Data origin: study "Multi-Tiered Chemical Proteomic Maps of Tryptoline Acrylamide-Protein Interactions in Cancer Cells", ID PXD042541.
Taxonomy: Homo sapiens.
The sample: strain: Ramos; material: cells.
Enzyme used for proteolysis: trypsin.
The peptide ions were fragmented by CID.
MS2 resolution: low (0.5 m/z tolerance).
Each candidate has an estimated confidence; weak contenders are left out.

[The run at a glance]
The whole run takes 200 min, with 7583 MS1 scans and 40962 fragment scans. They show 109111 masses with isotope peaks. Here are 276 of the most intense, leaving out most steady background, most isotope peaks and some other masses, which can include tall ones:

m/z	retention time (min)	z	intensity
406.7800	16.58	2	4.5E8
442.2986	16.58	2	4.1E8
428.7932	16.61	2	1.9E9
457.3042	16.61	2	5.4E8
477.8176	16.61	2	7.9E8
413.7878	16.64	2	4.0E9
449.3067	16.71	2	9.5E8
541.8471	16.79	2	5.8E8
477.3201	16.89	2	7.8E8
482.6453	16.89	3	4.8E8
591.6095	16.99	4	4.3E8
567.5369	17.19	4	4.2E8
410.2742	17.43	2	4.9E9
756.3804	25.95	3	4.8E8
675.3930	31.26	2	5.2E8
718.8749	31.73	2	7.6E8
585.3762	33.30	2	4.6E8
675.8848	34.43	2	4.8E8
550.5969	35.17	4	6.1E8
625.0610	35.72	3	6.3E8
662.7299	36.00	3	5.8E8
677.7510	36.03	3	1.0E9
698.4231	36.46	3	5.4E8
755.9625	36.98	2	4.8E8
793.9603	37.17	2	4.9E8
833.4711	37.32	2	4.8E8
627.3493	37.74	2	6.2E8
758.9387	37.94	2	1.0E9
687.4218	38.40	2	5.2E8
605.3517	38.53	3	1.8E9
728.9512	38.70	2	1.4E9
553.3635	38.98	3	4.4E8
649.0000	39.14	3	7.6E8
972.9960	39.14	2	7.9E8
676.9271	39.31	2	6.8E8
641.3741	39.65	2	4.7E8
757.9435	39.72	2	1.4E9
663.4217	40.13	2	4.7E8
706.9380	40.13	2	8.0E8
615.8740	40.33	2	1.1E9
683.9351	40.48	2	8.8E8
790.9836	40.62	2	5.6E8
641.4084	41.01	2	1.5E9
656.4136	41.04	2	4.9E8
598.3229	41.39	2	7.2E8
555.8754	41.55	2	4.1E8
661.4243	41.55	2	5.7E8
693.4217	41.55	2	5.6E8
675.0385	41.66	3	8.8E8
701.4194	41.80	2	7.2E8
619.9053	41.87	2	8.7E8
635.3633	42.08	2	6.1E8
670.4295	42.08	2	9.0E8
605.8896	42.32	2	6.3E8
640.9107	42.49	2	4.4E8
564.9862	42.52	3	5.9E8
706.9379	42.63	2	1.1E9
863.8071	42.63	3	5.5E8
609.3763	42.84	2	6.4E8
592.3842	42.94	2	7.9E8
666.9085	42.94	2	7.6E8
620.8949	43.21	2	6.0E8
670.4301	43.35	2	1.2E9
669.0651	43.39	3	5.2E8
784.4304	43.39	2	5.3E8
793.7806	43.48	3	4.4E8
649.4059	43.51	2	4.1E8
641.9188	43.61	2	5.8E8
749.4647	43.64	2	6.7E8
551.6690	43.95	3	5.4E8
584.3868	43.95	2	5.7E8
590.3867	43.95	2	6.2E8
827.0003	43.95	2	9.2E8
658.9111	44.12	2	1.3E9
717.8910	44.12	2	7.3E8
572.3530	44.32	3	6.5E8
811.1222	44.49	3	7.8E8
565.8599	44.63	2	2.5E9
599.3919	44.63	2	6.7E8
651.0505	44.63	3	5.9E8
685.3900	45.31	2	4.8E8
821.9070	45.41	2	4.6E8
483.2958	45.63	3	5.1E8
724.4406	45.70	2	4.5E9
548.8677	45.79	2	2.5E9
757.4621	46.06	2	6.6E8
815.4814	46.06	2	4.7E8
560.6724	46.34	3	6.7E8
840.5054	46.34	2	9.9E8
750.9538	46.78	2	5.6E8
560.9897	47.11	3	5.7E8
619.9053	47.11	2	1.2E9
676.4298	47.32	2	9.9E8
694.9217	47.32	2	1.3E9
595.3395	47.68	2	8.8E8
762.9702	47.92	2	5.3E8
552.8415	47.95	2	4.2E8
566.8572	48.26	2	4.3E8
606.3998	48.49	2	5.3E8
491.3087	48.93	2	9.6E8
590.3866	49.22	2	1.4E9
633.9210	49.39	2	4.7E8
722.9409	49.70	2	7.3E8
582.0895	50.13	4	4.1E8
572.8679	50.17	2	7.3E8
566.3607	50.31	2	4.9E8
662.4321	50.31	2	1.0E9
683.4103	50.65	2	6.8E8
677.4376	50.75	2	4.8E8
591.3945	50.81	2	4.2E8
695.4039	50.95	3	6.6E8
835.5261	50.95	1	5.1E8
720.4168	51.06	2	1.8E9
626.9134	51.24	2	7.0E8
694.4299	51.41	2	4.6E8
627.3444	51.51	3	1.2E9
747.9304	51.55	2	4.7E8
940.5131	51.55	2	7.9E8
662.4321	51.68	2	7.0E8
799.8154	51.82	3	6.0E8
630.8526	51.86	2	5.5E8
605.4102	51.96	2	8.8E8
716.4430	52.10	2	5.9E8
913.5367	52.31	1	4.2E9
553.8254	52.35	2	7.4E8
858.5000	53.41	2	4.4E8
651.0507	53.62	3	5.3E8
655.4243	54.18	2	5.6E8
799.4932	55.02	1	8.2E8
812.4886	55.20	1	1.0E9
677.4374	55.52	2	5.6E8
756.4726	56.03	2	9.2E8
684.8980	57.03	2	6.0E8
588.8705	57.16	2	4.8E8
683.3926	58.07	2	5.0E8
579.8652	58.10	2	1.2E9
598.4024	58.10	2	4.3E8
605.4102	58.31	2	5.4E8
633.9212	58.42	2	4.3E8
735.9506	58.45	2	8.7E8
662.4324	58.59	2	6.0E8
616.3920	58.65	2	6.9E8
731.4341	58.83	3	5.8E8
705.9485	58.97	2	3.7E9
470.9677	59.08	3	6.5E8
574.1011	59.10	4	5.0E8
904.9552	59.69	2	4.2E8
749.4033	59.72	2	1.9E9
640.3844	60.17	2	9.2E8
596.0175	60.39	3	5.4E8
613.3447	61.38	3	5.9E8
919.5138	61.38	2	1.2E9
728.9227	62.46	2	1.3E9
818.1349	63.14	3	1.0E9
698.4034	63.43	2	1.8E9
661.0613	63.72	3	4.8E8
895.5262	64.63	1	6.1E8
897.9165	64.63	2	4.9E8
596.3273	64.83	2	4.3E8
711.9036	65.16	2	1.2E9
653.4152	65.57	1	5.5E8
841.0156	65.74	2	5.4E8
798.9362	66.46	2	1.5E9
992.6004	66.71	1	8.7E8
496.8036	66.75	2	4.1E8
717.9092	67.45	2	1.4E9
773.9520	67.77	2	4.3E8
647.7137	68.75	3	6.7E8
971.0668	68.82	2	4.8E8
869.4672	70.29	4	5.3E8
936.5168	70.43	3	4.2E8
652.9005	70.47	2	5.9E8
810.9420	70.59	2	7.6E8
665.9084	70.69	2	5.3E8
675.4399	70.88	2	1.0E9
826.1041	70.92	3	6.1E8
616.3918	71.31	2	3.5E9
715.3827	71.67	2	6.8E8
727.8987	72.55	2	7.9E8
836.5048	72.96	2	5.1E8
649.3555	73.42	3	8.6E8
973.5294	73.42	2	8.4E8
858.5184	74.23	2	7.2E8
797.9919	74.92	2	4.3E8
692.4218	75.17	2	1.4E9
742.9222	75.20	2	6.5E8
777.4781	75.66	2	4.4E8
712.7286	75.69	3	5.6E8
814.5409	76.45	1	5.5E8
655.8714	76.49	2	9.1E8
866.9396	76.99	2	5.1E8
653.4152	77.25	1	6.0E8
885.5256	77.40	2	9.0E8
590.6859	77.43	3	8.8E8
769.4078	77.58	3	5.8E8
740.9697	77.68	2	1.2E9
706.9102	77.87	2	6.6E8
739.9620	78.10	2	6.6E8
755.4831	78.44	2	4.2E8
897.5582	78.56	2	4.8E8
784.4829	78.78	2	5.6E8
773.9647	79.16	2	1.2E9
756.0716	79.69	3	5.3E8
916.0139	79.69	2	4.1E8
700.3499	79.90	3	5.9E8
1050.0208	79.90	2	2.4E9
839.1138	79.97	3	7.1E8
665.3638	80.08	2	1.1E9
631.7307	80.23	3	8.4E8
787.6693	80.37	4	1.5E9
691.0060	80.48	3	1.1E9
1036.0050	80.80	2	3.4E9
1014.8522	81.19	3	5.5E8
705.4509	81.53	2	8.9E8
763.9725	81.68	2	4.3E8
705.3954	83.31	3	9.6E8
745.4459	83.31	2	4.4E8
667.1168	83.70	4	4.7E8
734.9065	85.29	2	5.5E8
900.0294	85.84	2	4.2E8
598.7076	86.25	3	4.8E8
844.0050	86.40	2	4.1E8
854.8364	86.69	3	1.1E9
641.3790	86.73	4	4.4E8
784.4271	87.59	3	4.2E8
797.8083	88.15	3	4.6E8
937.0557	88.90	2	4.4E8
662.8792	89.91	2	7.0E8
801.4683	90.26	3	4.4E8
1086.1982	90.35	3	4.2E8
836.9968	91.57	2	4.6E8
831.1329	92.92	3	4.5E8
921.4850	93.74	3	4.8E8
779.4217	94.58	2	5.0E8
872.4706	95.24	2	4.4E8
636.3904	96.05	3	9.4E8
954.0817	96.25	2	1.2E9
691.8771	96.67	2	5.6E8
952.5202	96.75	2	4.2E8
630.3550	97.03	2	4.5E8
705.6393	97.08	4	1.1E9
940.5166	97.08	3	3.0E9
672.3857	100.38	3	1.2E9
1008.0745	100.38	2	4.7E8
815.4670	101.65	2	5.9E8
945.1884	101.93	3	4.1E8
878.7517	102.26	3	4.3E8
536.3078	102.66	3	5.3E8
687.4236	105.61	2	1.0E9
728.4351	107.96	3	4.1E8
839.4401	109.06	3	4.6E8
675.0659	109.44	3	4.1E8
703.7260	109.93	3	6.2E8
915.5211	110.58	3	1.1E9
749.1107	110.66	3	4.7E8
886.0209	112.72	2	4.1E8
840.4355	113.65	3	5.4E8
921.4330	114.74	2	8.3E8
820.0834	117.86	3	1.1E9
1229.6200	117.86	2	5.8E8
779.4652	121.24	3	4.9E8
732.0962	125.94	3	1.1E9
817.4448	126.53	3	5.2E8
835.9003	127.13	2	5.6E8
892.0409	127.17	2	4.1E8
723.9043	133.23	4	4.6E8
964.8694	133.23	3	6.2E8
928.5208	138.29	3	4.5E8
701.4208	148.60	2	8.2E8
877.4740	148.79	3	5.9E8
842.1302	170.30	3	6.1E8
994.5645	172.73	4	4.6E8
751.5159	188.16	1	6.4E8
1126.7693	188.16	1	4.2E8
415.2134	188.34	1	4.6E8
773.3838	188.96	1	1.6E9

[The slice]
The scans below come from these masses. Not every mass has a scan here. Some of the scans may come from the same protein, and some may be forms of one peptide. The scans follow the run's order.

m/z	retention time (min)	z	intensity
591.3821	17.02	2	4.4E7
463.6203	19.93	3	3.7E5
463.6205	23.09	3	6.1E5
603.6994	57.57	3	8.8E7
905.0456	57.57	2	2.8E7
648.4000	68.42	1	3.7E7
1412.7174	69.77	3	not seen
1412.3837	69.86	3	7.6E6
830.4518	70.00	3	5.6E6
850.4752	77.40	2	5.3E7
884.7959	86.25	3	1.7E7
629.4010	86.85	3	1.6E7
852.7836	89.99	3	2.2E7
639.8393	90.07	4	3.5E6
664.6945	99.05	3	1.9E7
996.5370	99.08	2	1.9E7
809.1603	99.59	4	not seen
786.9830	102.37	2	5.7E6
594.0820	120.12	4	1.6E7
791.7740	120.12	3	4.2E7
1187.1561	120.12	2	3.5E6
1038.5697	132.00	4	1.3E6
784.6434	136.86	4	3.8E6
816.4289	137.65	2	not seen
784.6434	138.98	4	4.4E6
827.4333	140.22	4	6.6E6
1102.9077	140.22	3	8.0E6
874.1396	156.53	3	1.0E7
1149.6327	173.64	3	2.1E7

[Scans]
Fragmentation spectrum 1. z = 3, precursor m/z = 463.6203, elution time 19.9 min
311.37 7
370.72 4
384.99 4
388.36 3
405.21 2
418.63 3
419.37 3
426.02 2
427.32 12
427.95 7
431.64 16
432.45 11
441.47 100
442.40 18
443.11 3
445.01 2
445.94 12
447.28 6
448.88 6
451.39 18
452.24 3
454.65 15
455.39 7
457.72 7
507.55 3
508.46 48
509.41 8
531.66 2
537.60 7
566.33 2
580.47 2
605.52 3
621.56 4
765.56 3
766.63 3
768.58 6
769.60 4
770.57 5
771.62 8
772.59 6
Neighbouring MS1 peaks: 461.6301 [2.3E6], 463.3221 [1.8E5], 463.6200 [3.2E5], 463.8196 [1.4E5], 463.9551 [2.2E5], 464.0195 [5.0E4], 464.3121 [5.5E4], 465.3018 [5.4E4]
Matched peaks: y1 = 451.39, y2 = 508.46, b5^2 = 441.47, y1 iso1 = 452.24, y2 iso1 = 509.41
Leading candidate: (tmtpro)-SQTFLGK(tmtpro)
Match confidence: 90%
Source protein: Rho guanine nucleotide exchange factor 35 (ARHGEF35, A5YM69) (or a close relative)

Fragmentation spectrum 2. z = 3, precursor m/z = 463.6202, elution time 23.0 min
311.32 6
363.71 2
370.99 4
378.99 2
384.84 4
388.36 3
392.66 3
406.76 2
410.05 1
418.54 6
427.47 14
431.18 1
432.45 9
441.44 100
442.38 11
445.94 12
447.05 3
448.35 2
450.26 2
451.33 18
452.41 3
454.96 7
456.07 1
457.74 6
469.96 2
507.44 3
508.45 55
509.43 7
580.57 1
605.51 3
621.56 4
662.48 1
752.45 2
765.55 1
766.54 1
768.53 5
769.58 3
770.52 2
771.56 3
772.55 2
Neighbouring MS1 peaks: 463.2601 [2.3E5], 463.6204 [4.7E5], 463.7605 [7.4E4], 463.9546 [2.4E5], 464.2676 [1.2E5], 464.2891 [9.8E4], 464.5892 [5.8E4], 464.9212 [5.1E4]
The same precursor as scan 1, but 3 min later. The peaks in common include scan 1's b5^2, y1 and y2.
Matched peaks: y1 = 451.33, y2 = 508.45, b5^2 = 441.44, b6^2 = 469.96, b5-18^2 = 432.45, y1 iso1 = 452.41, y2 iso1 = 509.43
Leading candidate: (tmtpro)-SQTFLGK(tmtpro)
Match confidence: 98%
Source protein: Rho guanine nucleotide exchange factor 35 (ARHGEF35, A5YM69) (or a close relative)

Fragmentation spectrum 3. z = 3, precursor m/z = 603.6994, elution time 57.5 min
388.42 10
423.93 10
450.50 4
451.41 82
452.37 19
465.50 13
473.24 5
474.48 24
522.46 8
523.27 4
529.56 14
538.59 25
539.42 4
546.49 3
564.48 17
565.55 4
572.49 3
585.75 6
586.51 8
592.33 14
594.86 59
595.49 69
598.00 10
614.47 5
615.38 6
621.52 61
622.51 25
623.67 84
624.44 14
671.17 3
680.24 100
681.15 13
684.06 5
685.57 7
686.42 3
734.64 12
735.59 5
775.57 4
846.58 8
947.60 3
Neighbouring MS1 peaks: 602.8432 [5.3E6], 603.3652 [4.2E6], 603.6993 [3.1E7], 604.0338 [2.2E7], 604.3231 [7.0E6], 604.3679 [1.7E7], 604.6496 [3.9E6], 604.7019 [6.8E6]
Matched peaks: y1 = 451.41, y2 = 564.48, y3 = 621.52, y4 = 734.64, b5 = 775.57, b5^2 = 388.42, b6 = 846.58, b6^2 = 423.93, b7 = 947.60, b7^2 = 474.48, b8^2 = 538.59, b9^2 = 594.86, b10^2 = 623.67, b11^2 = 680.24, y2-18 = 546.49, b3-18 = 615.38, b7-18^2 = 465.50, b8-18^2 = 529.56, b10-18^2 = 614.47, precursor-18^3 = 598.00, y1 iso1 = 452.37, y2 iso1 = 565.55, y3 iso1 = 622.51, y4 iso1 = 735.59
Leading candidate: (tmtpro)-AQEAAATQLGLK(tmtpro)
Match confidence: 99%
Source protein: Protoporphyrinogen oxidase (PPOX, P50336)

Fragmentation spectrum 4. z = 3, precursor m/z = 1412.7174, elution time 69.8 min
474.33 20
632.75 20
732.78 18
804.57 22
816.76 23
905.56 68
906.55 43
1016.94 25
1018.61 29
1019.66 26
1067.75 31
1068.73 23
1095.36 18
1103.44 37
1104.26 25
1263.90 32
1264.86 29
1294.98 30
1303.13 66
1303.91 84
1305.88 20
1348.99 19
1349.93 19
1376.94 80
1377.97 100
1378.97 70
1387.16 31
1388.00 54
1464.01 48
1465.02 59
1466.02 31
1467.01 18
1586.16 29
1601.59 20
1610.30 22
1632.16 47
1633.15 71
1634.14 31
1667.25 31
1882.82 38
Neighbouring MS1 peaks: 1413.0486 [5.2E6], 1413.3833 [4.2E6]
Matched peaks: y4 = 474.33, y7 = 804.57, y8 = 905.56, y9 = 1018.61, y12 = 1305.88, y21^2 = 1103.44, b10 = 1377.97, b11 = 1465.02, b13 = 1633.15, b17^2 = 1016.94, y8 iso1 = 906.55, b10 iso1 = 1378.97, b11 iso1 = 1466.02, b13 iso1 = 1634.14
Leading candidate: (tmtpro)-R(cit)PSFSSTPVISPAPNSTPANSNTNSNSSLITSQDAVER
Match confidence: 55%
Other contenders: (tmtpro)-RPSFSSTPVISPAPNSTPANSNTNSNSSLITSQDAVER with an M+1 precursor (10%); (tmtpro)-RPSFSSTPVISPAPNSTPANSNTNSN(deam)SSLITSQDAVER (10%); something unlisted (25%)
Source protein: Protein strawberry notch homolog 1 (SBNO1, A3KN83), if the peptide is right

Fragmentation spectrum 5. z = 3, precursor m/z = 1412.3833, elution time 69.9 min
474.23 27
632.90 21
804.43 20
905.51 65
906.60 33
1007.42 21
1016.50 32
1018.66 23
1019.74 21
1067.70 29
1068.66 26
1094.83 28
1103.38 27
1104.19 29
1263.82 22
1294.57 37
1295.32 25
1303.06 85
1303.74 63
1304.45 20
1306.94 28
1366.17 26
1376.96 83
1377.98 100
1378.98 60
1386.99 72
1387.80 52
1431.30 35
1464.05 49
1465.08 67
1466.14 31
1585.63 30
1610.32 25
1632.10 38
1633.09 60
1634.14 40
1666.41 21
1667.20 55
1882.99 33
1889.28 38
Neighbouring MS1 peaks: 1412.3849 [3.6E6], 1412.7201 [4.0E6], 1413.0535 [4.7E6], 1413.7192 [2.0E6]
Matched peaks: y4 = 474.23, y7 = 804.43, y8 = 905.51, y9 = 1018.66, y21^2 = 1103.38, y25^2 = 1303.06, y27^2 = 1386.99, b7 = 1067.70, b9 = 1263.82, b10 = 1376.96, b11 = 1464.05, b13 = 1632.10, b17^2 = 1016.50, b17-18^2 = 1007.42, y8 iso1 = 906.60
Leading candidate: (tmtpro)-RPSFSSTPVISPAPNSTPANSNTNSNSSLITSQDAVER
Match confidence: 90%
Source protein: Protein strawberry notch homolog 1 (SBNO1, A3KN83)

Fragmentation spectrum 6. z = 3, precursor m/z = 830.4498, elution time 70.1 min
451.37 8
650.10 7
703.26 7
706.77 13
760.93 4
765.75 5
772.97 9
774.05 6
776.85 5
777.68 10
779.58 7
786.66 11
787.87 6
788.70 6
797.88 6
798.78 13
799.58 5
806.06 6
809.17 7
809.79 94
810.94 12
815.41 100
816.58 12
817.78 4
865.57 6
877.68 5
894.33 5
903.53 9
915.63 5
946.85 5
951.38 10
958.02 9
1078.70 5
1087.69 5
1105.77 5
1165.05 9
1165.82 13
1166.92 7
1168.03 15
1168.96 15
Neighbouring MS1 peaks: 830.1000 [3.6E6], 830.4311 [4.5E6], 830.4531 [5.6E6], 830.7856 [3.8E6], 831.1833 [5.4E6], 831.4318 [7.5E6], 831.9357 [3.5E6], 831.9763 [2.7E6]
Matched peaks: y6 = 703.26, y8 = 915.63, y9 = 1078.70, y15^2 = 809.79, b10^2 = 650.10, b11^2 = 706.77, b15^2 = 951.38
Leading candidate: (tmtpro)-ERPALNAQGGIYVINPEMGR
Match confidence: 90%
Source protein: Microfibril-associated glycoprotein 3 (MFAP3, P55082)

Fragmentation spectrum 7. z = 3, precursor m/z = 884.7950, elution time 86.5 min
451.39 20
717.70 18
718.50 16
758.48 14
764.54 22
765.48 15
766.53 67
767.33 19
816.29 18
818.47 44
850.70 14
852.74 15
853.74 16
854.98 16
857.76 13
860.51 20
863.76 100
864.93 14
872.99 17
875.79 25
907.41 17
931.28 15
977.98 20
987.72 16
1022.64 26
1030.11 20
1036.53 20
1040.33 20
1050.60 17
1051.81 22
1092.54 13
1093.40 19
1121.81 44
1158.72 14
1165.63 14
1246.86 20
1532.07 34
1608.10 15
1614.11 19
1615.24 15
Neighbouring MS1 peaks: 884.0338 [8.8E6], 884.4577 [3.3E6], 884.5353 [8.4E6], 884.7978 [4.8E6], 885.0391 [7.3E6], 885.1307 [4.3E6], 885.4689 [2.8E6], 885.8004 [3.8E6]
Matched peaks: y8 = 987.72, y10 = 1158.72, y13 = 1532.07, y13^2 = 766.53, y14^2 = 816.29, b5 = 764.54, b7 = 1022.64, b8 = 1121.81, b16^2 = 1040.33
Leading candidate: (tmtpro)-SGESVEEVPLYGNLHYLQTGR
Match confidence: 90%
Source protein: Signaling threshold-regulating transmembrane adapter 1 (SIT1, Q9Y3P8)

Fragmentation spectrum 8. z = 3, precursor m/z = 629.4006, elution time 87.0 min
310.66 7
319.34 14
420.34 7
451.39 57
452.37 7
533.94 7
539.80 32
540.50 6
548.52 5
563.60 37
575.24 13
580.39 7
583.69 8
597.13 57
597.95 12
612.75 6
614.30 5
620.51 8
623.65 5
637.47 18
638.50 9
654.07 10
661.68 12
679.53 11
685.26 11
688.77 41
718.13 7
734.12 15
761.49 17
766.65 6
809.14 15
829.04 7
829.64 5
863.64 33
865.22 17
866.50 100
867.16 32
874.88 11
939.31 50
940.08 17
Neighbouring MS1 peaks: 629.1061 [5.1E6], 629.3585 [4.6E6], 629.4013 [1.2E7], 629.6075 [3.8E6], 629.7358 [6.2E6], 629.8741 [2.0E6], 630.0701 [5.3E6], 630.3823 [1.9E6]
Matched peaks: y1 = 451.39, y2 = 580.39, y4^2 = 563.60, y7^2 = 734.12, b1 = 420.34, b4 = 761.49, b5^2 = 597.13, b6^2 = 654.07, precursor-18^3 = 623.65, y1 iso1 = 452.37
Leading candidate: (tmtpro)-DLLDK(tmtpro)LEK(tmtpro)
Match confidence: 98%
Source protein: Protein strawberry notch homolog 1 (SBNO1, A3KN83)

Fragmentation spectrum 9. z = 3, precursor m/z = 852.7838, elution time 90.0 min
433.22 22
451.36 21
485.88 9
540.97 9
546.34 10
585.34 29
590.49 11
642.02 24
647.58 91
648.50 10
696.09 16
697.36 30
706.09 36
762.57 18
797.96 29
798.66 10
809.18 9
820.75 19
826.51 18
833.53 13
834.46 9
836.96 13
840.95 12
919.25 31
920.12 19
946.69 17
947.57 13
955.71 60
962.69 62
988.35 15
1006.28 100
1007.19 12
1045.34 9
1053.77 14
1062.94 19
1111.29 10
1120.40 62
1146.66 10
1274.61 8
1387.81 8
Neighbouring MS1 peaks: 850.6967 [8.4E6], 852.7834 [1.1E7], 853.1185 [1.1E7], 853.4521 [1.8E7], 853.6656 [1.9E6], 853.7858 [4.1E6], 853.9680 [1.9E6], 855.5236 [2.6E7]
Matched peaks: y1 = 451.36, y3 = 647.58, y5 = 833.53, y6^2 = 485.88, y8^2 = 585.34, y10^2 = 706.09, y11^2 = 762.57, y12^2 = 797.96, y14^2 = 919.25, y15^2 = 962.69, y16^2 = 1006.28, y17^2 = 1062.94, y18^2 = 1120.40, y19^3 = 809.18, b3 = 433.22, b4 = 546.34, b10 = 1146.66, b11 = 1274.61, b12 = 1387.81, b17^2 = 955.71, y18-18^2 = 1111.29, b17-18^2 = 946.69, y9^2 or y15^3 = 642.02, b19^2 or y17-18^2 = 1053.77, y3 iso1 = 648.50
Leading candidate: MWDLSSNQAIQIAQHDAPVK(tmtpro)
Match confidence: 99%
Source protein: mRNA export factor RAE1 (RAE1, P78406)

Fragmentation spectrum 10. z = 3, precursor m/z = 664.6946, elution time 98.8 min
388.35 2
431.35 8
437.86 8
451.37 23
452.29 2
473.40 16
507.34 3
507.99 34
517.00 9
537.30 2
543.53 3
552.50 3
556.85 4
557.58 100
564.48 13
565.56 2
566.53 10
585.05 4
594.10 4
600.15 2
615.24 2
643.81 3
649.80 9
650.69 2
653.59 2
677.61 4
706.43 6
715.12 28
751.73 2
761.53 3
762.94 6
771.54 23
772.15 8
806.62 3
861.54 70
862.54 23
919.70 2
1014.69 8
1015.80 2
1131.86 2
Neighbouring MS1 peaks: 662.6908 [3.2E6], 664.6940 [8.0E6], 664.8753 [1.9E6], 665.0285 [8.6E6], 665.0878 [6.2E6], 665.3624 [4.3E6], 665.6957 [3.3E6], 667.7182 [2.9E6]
Matched peaks: y9 = 861.54, y9^2 = 431.35, b4 = 761.53, b6^2 = 473.40, b7^2 = 517.00, b8^2 = 566.53, b7-18 = 1014.69, b8-18^2 = 557.58, b10-18^2 or b10-17^2 = 649.80, y9 iso1 = 862.54, b7-18 iso1 = 1015.80
Leading candidate: (tmtpro)-DLDLLASVPSPSSSGSR
Match confidence: 60%
Other contenders: something unlisted (40%)
Source protein: Stromal membrane-associated protein 2 (SMAP2, Q8WU79), if the peptide is right

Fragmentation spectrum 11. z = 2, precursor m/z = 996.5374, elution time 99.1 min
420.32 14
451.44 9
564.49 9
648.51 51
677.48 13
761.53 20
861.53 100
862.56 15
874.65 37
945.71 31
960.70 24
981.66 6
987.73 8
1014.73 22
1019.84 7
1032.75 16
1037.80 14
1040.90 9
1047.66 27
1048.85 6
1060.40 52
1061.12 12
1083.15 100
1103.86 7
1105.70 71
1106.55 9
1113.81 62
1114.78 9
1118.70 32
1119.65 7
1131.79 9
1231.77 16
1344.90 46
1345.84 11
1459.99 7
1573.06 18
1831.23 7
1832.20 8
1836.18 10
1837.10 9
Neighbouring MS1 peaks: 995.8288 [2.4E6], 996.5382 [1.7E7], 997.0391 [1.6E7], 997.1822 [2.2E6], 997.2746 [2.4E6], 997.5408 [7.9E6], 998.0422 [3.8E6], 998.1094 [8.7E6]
Matched peaks: y7 = 677.48, y9 = 861.53, y10 = 960.70, y11 = 1047.66, y12 = 1118.70, y13 = 1231.77, y14 = 1344.90, y15 = 1459.99, y16 = 1573.06, b1 = 420.32, b3 = 648.51, b4 = 761.53, b5 = 874.65, b6 = 945.71, b7 = 1032.75, b8 = 1131.79, b7-18 = 1014.73, b8-18 = 1113.81, a8 = 1103.86, precursor-18^2 = 987.73, y9 iso1 = 862.56, y11 iso1 = 1048.85, b8-18 iso1 = 1114.78, y12 iso1 = 1119.65, y14 iso1 = 1345.84
Leading candidate: (tmtpro)-DLDLLASVPSPSSSGSR
Match confidence: 99%
Source protein: Stromal membrane-associated protein 2 (SMAP2, Q8WU79)

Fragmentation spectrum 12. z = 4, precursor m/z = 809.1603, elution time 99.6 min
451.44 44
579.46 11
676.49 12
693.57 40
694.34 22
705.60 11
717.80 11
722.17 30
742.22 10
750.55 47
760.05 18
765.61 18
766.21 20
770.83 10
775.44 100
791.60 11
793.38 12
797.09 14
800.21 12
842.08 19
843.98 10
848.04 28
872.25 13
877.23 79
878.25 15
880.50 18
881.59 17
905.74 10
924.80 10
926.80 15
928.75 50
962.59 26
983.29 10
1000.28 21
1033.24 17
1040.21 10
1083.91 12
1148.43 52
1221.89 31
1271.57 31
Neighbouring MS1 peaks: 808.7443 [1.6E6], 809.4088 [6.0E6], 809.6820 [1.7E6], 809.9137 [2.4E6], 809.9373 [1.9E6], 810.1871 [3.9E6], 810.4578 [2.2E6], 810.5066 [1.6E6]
Matched peaks: y1 = 451.44, y2 = 579.46, y3 = 693.57, b5 = 880.50, b16^2 = 1083.91, b17^2 = 1148.43, b18^2 = 1221.89, b19^2 = 1271.57, y3-17 = 676.49
Leading candidate: (tmtpro)-FVESILSNNTTDDHC(cam)QEFVNQK(tmtpro)
Match confidence: 90%
Source protein: E3 ubiquitin-protein ligase HUWE1 (HUWE1, Q7Z6Z7)

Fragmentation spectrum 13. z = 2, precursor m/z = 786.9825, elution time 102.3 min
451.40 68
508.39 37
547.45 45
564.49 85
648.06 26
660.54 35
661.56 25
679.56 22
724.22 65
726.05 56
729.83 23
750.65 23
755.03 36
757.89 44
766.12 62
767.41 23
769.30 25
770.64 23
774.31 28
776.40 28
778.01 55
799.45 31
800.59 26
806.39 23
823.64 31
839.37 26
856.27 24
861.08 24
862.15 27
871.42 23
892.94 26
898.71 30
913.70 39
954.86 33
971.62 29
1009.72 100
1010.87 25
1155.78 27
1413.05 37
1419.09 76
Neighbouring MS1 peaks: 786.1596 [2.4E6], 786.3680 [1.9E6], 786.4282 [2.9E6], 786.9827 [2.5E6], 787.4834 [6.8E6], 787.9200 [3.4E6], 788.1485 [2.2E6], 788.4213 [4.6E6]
Matched peaks: y1 = 451.40, y2 = 564.49, y3 = 679.56, y4 = 750.65, y5 = 913.70, y7 = 1155.78, b2 = 547.45, b3 = 660.54, b4 = 823.64, b6 = 1009.72, precursor-18^2 = 778.01, b6 iso1 = 1010.87
Leading candidate: (tmtpro)-LEIYADLK(tmtpro)
Match confidence: 99%
Source protein: Protein strawberry notch homolog 1 (SBNO1, A3KN83)

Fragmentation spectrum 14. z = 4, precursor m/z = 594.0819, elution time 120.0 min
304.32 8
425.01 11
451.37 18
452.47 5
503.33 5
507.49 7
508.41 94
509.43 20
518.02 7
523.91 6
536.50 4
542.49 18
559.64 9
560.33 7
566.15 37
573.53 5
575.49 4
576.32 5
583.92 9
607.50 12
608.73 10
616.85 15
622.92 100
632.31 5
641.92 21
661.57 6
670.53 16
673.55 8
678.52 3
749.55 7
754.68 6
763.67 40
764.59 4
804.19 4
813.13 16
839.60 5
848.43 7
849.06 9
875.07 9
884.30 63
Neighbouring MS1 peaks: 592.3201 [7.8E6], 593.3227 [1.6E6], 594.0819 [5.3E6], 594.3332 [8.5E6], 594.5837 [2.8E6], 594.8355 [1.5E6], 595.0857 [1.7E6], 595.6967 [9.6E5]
Matched peaks: y1 = 451.37, y2 = 508.41, y3 = 607.50, y3^2 = 304.32, y4 = 678.52, y5 = 749.55, y6^2 = 425.01, y7^2 = 518.02, b9^2 = 670.53, b10^2 = 763.67, b11^2 = 813.13, b13^2 = 884.30, b4-18 = 503.33, b5-18 = 632.31, b12-18^2 = 839.60, b13-18^2 = 875.07, y1 iso1 = 452.47, y2 iso1 = 509.43
Leading candidate: EDLYEAADK(tmtpro)WVAAVGK(tmtpro)
Match confidence: 99%
Source protein: Prostaglandin E synthase 2 (PTGES2, Q9H7Z7)

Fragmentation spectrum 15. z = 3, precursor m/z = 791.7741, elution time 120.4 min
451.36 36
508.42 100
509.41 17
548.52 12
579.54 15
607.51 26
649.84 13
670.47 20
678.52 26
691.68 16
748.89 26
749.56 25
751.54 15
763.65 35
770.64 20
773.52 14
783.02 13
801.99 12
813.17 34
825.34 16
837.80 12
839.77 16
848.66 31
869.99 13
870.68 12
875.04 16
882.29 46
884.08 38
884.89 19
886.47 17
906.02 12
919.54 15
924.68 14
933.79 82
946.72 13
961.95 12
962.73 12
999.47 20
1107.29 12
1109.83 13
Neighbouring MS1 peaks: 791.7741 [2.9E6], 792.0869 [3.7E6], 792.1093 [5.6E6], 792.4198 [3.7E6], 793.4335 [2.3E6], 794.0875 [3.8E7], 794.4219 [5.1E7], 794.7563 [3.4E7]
Same neutral mass as scan 14, in a different charge state and at about the same time. Recurring here: scan 14's b10^2, b11^2, b13^2, y1, y2, y3, y4 and y5.
Matched peaks: y1 = 451.36, y2 = 508.42, y3 = 607.51, y4 = 678.52, y5 = 749.56, y6 = 848.66, b9^2 = 670.47, b10^2 = 763.65, b11^2 = 813.17, b13^2 = 884.08, b14^2 = 933.79, b15^2 = 961.95, b13-18^2 = 875.04, b14-18^2 = 924.68, y2 iso1 = 509.41
Leading candidate: EDLYEAADK(tmtpro)WVAAVGK(tmtpro)
Match confidence: 99%
Source protein: Prostaglandin E synthase 2 (PTGES2, Q9H7Z7)

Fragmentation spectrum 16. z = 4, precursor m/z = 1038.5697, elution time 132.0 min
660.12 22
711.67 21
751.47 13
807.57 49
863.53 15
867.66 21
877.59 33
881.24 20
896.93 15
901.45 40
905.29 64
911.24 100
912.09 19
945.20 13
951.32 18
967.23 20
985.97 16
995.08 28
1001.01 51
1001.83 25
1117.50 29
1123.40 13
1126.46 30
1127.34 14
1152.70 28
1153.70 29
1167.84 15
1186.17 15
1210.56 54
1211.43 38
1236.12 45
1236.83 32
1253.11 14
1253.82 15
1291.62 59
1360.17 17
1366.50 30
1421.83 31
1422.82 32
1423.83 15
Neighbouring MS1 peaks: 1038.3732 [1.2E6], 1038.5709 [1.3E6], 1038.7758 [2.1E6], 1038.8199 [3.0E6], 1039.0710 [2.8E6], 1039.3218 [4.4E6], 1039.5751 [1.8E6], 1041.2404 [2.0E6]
Matched peaks: y10 = 1152.70, y11 = 1253.82, y13 = 1421.83, y13^2 = 711.67, y18^2 = 951.32, b15^2 = 1126.46, b17^2 = 1210.56, b17^3 = 807.57, b19^3 = 877.59, b20^3 = 911.24, b22^3 = 967.23, b23^3 = 1001.01, y6-17 = 751.47, y7-18 = 863.53, y13 iso1 = 1422.82
Leading candidate: (tmtpro)-ESQLAHIK(tmtpro)DEPPPLSPAPLTPATPSSLDPFFSR
Match confidence: 30%
Other contenders: something unlisted (70%)
Source protein: E3 ubiquitin-protein ligase HUWE1 (HUWE1, Q7Z6Z7), if the peptide is right

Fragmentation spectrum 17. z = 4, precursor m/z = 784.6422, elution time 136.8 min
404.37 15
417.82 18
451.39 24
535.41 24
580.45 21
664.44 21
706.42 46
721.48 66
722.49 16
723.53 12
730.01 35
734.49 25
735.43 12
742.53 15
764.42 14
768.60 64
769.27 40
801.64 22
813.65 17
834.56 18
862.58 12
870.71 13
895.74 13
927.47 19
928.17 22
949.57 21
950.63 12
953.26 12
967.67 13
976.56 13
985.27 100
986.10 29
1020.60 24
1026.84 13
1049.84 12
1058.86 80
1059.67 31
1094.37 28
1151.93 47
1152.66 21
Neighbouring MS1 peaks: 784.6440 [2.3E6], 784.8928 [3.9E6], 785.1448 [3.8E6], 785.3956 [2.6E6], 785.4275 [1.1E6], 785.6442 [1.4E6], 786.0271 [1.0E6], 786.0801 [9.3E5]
Matched peaks: y3 = 451.39, y5 = 734.49, y6 = 862.58, y12^2 = 813.65, y13^3 = 580.45, y14^2 = 927.47, y15^2 = 985.27, y16^2 = 1058.86, y16^3 = 706.42, y17^2 = 1094.37, y17^3 = 730.01, y18^2 = 1151.93, b1 = 404.37, b2 = 535.41, b3 = 664.44, b4 = 721.48, b5 = 834.56, b6 = 949.57, b7 = 1020.60, b18^3 = 801.64, b14-18^2 = 953.26, b4 iso1 = 722.49, y5 iso1 = 735.43, b6 iso1 = 950.63
Leading candidate: (tmtpro)-VMEGLDAFDDLM(ox)QHTHIQPWYLR
Match confidence: 99%
Source protein: Prostaglandin E synthase 2 (PTGES2, Q9H7Z7)

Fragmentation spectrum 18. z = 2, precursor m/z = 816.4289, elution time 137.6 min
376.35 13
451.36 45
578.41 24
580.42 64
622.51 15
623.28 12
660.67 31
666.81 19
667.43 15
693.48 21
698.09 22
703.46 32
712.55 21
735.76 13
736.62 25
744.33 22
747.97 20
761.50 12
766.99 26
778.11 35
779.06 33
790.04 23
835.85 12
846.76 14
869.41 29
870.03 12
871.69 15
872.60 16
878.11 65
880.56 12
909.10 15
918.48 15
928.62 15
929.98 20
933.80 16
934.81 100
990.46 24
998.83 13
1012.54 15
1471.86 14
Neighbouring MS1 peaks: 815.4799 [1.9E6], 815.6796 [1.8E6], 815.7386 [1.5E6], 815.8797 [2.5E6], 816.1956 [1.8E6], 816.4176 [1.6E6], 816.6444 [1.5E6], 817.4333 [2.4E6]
Matched peaks: b1 = 376.35, b3 = 622.51, b5 = 880.56
Leading candidate: (tmtpro)-AFVEEMFEAVR
Match confidence: 55%
Other contenders: something unlisted (45%)
Source protein: Microfibril-associated glycoprotein 3 (MFAP3, P55082), if the peptide is right

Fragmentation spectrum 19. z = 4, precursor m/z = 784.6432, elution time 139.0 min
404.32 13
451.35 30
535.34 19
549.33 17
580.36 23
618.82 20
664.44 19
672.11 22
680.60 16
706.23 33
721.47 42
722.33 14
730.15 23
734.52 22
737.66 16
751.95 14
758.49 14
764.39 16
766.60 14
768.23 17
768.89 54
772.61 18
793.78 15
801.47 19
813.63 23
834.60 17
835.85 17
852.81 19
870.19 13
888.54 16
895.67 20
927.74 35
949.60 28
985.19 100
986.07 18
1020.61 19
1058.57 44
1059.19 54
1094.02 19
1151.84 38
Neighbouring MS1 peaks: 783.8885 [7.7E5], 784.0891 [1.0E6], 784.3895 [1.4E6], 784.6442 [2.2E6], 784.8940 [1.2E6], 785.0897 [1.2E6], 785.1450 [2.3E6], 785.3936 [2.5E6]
The same precursor as scan 17, but 2 min later. The peaks in common include scan 17's y5, y12^2, y14^2, y15^2, y16^2, y16^3, y17^2 and y18^2.
Matched peaks: y3 = 451.35, y5 = 734.52, y12^2 = 813.63, y13^2 = 870.19, y14^2 = 927.74, y14^3 = 618.82, y15^2 = 985.19, y16^2 = 1058.57, y16^3 = 706.23, y17^2 = 1094.02, y18^2 = 1151.84, y18^3 = 768.23, b1 = 404.32, b2 = 535.34, b3 = 664.44, b4 = 721.47, b5 = 834.60, b6 = 949.60, b7 = 1020.61, b4 iso1 = 722.33
Leading candidate: (tmtpro)-VMEGLDAFDDLM(ox)QHTHIQPWYLR
Match confidence: 99%
Source protein: Prostaglandin E synthase 2 (PTGES2, Q9H7Z7)

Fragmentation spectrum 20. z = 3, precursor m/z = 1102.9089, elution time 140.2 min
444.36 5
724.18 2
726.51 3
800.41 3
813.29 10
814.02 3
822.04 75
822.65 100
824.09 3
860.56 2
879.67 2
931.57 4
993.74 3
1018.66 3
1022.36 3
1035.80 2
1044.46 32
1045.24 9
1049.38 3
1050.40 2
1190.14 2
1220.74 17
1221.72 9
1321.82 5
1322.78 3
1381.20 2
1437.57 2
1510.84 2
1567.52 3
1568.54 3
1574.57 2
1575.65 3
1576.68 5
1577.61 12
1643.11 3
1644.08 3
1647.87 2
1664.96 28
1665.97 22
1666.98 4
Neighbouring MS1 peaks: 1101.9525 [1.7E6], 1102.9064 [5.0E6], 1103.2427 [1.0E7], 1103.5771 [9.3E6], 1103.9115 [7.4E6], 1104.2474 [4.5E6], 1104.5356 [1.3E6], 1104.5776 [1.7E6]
Matched peaks: y3 = 444.36, y12^2 = 724.18, y14 = 1643.11, y14^2 = 822.04, y15^2 = 879.67, y17^2 = 993.74, y18^2 = 1044.46, y26^2 = 1437.57, b5 = 860.56, b6 = 931.57, b7 = 1018.66, b9 = 1220.74, b10 = 1321.82, b13 = 1664.96, y6-17 = 726.51, y14-18^2 = 813.29, b13-17 = 1647.87, b13-18^2 = 824.09, b9 iso1 = 1221.72, b10 iso1 = 1322.78, y14 iso1 = 1644.08, b13 iso1 = 1665.97
Leading candidate: (tmtpro)-ELAQNASSDTPMDPVTFIQTLPSDLRR
Match confidence: 90%
Source protein: E3 ubiquitin-protein ligase HUWE1 (HUWE1, Q7Z6Z7)

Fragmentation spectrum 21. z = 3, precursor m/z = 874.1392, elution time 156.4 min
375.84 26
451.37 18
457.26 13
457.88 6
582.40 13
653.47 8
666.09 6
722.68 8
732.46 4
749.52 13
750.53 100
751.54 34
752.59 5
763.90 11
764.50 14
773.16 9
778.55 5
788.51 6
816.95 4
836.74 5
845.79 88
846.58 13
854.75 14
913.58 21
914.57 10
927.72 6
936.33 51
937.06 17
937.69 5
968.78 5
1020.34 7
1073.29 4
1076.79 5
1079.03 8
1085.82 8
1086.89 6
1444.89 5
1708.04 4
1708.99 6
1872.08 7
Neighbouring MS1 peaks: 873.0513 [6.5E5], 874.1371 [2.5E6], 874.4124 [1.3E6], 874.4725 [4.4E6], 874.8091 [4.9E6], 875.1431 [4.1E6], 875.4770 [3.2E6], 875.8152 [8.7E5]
Matched peaks: y1 = 451.37, y2 = 582.40, y3 = 653.47, y4 = 750.53, y4^2 = 375.84, y5 = 913.58, y5^2 = 457.26, y13 = 1872.08, b7 = 749.52, b12^2 = 666.09, b13^2 = 722.68, b14^2 = 773.16, b15 = 1708.04, b15^2 = 854.75, b16^2 = 936.33, b19^2 = 1085.82, b14-18^2 = 763.90, b15-18^2 = 845.79, y4 iso1 = 751.54, y5 iso1 = 914.57
Leading candidate: TYLVSGQPLEEIITYYPAMK(tmtpro)
Match confidence: 90%
Source protein: Prostaglandin E synthase 2 (PTGES2, Q9H7Z7)

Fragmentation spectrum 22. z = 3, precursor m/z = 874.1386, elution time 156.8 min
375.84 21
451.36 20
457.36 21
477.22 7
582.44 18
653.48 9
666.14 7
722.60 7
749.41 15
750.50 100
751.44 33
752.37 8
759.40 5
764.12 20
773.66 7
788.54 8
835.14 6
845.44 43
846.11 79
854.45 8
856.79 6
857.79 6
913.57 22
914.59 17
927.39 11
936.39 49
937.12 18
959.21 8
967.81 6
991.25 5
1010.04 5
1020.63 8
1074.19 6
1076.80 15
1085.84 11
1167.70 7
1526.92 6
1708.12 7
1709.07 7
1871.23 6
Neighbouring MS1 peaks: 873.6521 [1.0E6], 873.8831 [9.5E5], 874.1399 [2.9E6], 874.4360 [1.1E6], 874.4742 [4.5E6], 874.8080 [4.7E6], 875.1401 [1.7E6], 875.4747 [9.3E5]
The same precursor as scan 21 and at about the same time. Shared peaks include scan 21's b19^2, y1, y2, y3, y4, y4^2, y5 and y5^2.
Matched peaks: y1 = 451.36, y2 = 582.44, y3 = 653.48, y4 = 750.50, y4^2 = 375.84, y5 = 913.57, y5^2 = 457.36, b4 = 477.22, b7 = 749.41, b12^2 = 666.14, b13^2 = 722.60, b15 = 1708.12, b15^2 = 854.45, b19^2 = 1085.84, b14-18 = 1526.92, b14-18^2 = 764.12, b15-18^2 = 845.44, b16^2 or y13^2 = 936.39, b19-18^2 or y6 = 1076.80, y4 iso1 = 751.44, b15 iso1 = 1709.07
Leading candidate: TYLVSGQPLEEIITYYPAMK(tmtpro)
Match confidence: 99%
Source protein: Prostaglandin E synthase 2 (PTGES2, Q9H7Z7)

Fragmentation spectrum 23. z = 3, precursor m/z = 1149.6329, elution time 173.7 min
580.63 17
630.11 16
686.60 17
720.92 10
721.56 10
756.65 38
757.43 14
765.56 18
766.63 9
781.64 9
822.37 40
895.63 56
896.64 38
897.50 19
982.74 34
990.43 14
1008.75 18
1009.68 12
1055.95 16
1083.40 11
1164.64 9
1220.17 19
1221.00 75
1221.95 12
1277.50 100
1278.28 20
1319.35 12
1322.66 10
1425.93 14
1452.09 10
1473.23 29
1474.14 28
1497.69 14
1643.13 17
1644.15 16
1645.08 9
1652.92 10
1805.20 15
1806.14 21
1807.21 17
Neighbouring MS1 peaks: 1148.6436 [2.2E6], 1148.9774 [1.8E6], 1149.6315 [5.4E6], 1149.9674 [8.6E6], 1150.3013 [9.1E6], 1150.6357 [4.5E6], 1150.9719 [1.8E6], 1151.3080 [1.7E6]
Matched peaks: y9 = 895.63, y10 = 1008.75, y18 = 1805.20, b9^2 = 630.11, b10^2 = 686.60, b12^2 = 765.56, b13 = 1643.13, b13^2 = 822.37, b18^2 = 1055.95, b21^2 = 1220.17, y8-17 = 781.64, b12-18^2 = 756.65, b17-18^2 = 990.43, b26-18^2 = 1452.09, b8^2 or y6-18 = 580.63, y9 iso1 = 896.64, y10 iso1 = 1009.68, b13 iso1 = 1644.15
Leading candidate: (tmtpro)-DSSLEADHVISAIPASVLSELLPAEAAPLAR
Match confidence: 90%
Source protein: Protoporphyrinogen oxidase (PPOX, P50336)

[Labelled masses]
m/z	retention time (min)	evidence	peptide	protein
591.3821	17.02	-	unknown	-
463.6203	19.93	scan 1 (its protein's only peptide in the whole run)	(tmtpro)-SQTFLGK(tmtpro)	ARHGEF35 (or a close relative) (rests on one peptide)
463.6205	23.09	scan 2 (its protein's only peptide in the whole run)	(tmtpro)-SQTFLGK(tmtpro)	ARHGEF35 (or a close relative) (rests on one peptide)
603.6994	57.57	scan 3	(tmtpro)-AQEAAATQLGLK(tmtpro)	PPOX
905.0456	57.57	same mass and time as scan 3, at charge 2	(tmtpro)-AQEAAATQLGLK(tmtpro)	PPOX
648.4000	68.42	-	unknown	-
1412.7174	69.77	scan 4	(tmtpro)-R(cit)PSFSSTPVISPAPNSTPANSNTNSNSSLITSQDAVER (uncertain)	SBNO1, if the peptide is right
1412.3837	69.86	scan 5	(tmtpro)-RPSFSSTPVISPAPNSTPANSNTNSNSSLITSQDAVER	SBNO1
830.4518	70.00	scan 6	(tmtpro)-ERPALNAQGGIYVINPEMGR	MFAP3
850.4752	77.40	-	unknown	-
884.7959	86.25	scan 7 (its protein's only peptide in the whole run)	(tmtpro)-SGESVEEVPLYGNLHYLQTGR	SIT1 (rests on one peptide)
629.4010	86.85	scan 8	(tmtpro)-DLLDK(tmtpro)LEK(tmtpro)	SBNO1
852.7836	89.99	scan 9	MWDLSSNQAIQIAQHDAPVK(tmtpro)	RAE1
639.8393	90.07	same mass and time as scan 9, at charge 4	MWDLSSNQAIQIAQHDAPVK(tmtpro)	RAE1
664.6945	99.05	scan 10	(tmtpro)-DLDLLASVPSPSSSGSR (uncertain)	SMAP2, if the peptide is right
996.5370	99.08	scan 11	(tmtpro)-DLDLLASVPSPSSSGSR	SMAP2
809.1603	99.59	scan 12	(tmtpro)-FVESILSNNTTDDHC(cam)QEFVNQK(tmtpro)	HUWE1
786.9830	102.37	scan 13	(tmtpro)-LEIYADLK(tmtpro)	SBNO1
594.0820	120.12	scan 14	EDLYEAADK(tmtpro)WVAAVGK(tmtpro)	PTGES2
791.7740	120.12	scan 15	EDLYEAADK(tmtpro)WVAAVGK(tmtpro)	PTGES2
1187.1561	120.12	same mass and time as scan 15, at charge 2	EDLYEAADK(tmtpro)WVAAVGK(tmtpro)	PTGES2
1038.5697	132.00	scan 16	(tmtpro)-ESQLAHIK(tmtpro)DEPPPLSPAPLTPATPSSLDPFFSR (only a guess)	HUWE1, if the peptide is right
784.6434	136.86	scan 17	(tmtpro)-VMEGLDAFDDLM(ox)QHTHIQPWYLR	PTGES2
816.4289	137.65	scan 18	(tmtpro)-AFVEEMFEAVR (uncertain)	MFAP3, if the peptide is right
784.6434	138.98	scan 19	(tmtpro)-VMEGLDAFDDLM(ox)QHTHIQPWYLR	PTGES2
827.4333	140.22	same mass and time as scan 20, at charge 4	(tmtpro)-ELAQNASSDTPMDPVTFIQTLPSDLRR	HUWE1
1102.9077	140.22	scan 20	(tmtpro)-ELAQNASSDTPMDPVTFIQTLPSDLRR	HUWE1
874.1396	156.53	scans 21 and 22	TYLVSGQPLEEIITYYPAMK(tmtpro)	PTGES2
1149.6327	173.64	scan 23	(tmtpro)-DSSLEADHVISAIPASVLSELLPAEAAPLAR	PPOX

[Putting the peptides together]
- Scans 3 and 23: 2 peptides of Protoporphyrinogen oxidase (PPOX, P50336). These scans cover residues 274-304 and 393-404 of its 477 residues.
- Scans 5, 8 and 13: 3 peptides of Protein strawberry notch homolog 1 (SBNO1, A3KN83). These scans cover residues 813-850, 857-864 and 1244-1251 of its 1393 residues. Scan 4 may belong here too.
- Scans 12 and 20: 2 peptides of E3 ubiquitin-protein ligase HUWE1 (HUWE1, Q7Z6Z7). These scans cover residues 776-797 and 3045-3071 of its 4374 residues. Scan 16 may belong here too.
- Scans 14, 15, 17, 19, 21 and 22: 3 peptides of Prostaglandin E synthase 2 (PTGES2, Q9H7Z7). These scans cover residues 174-193, 305-320 and 343-365 of its 377 residues.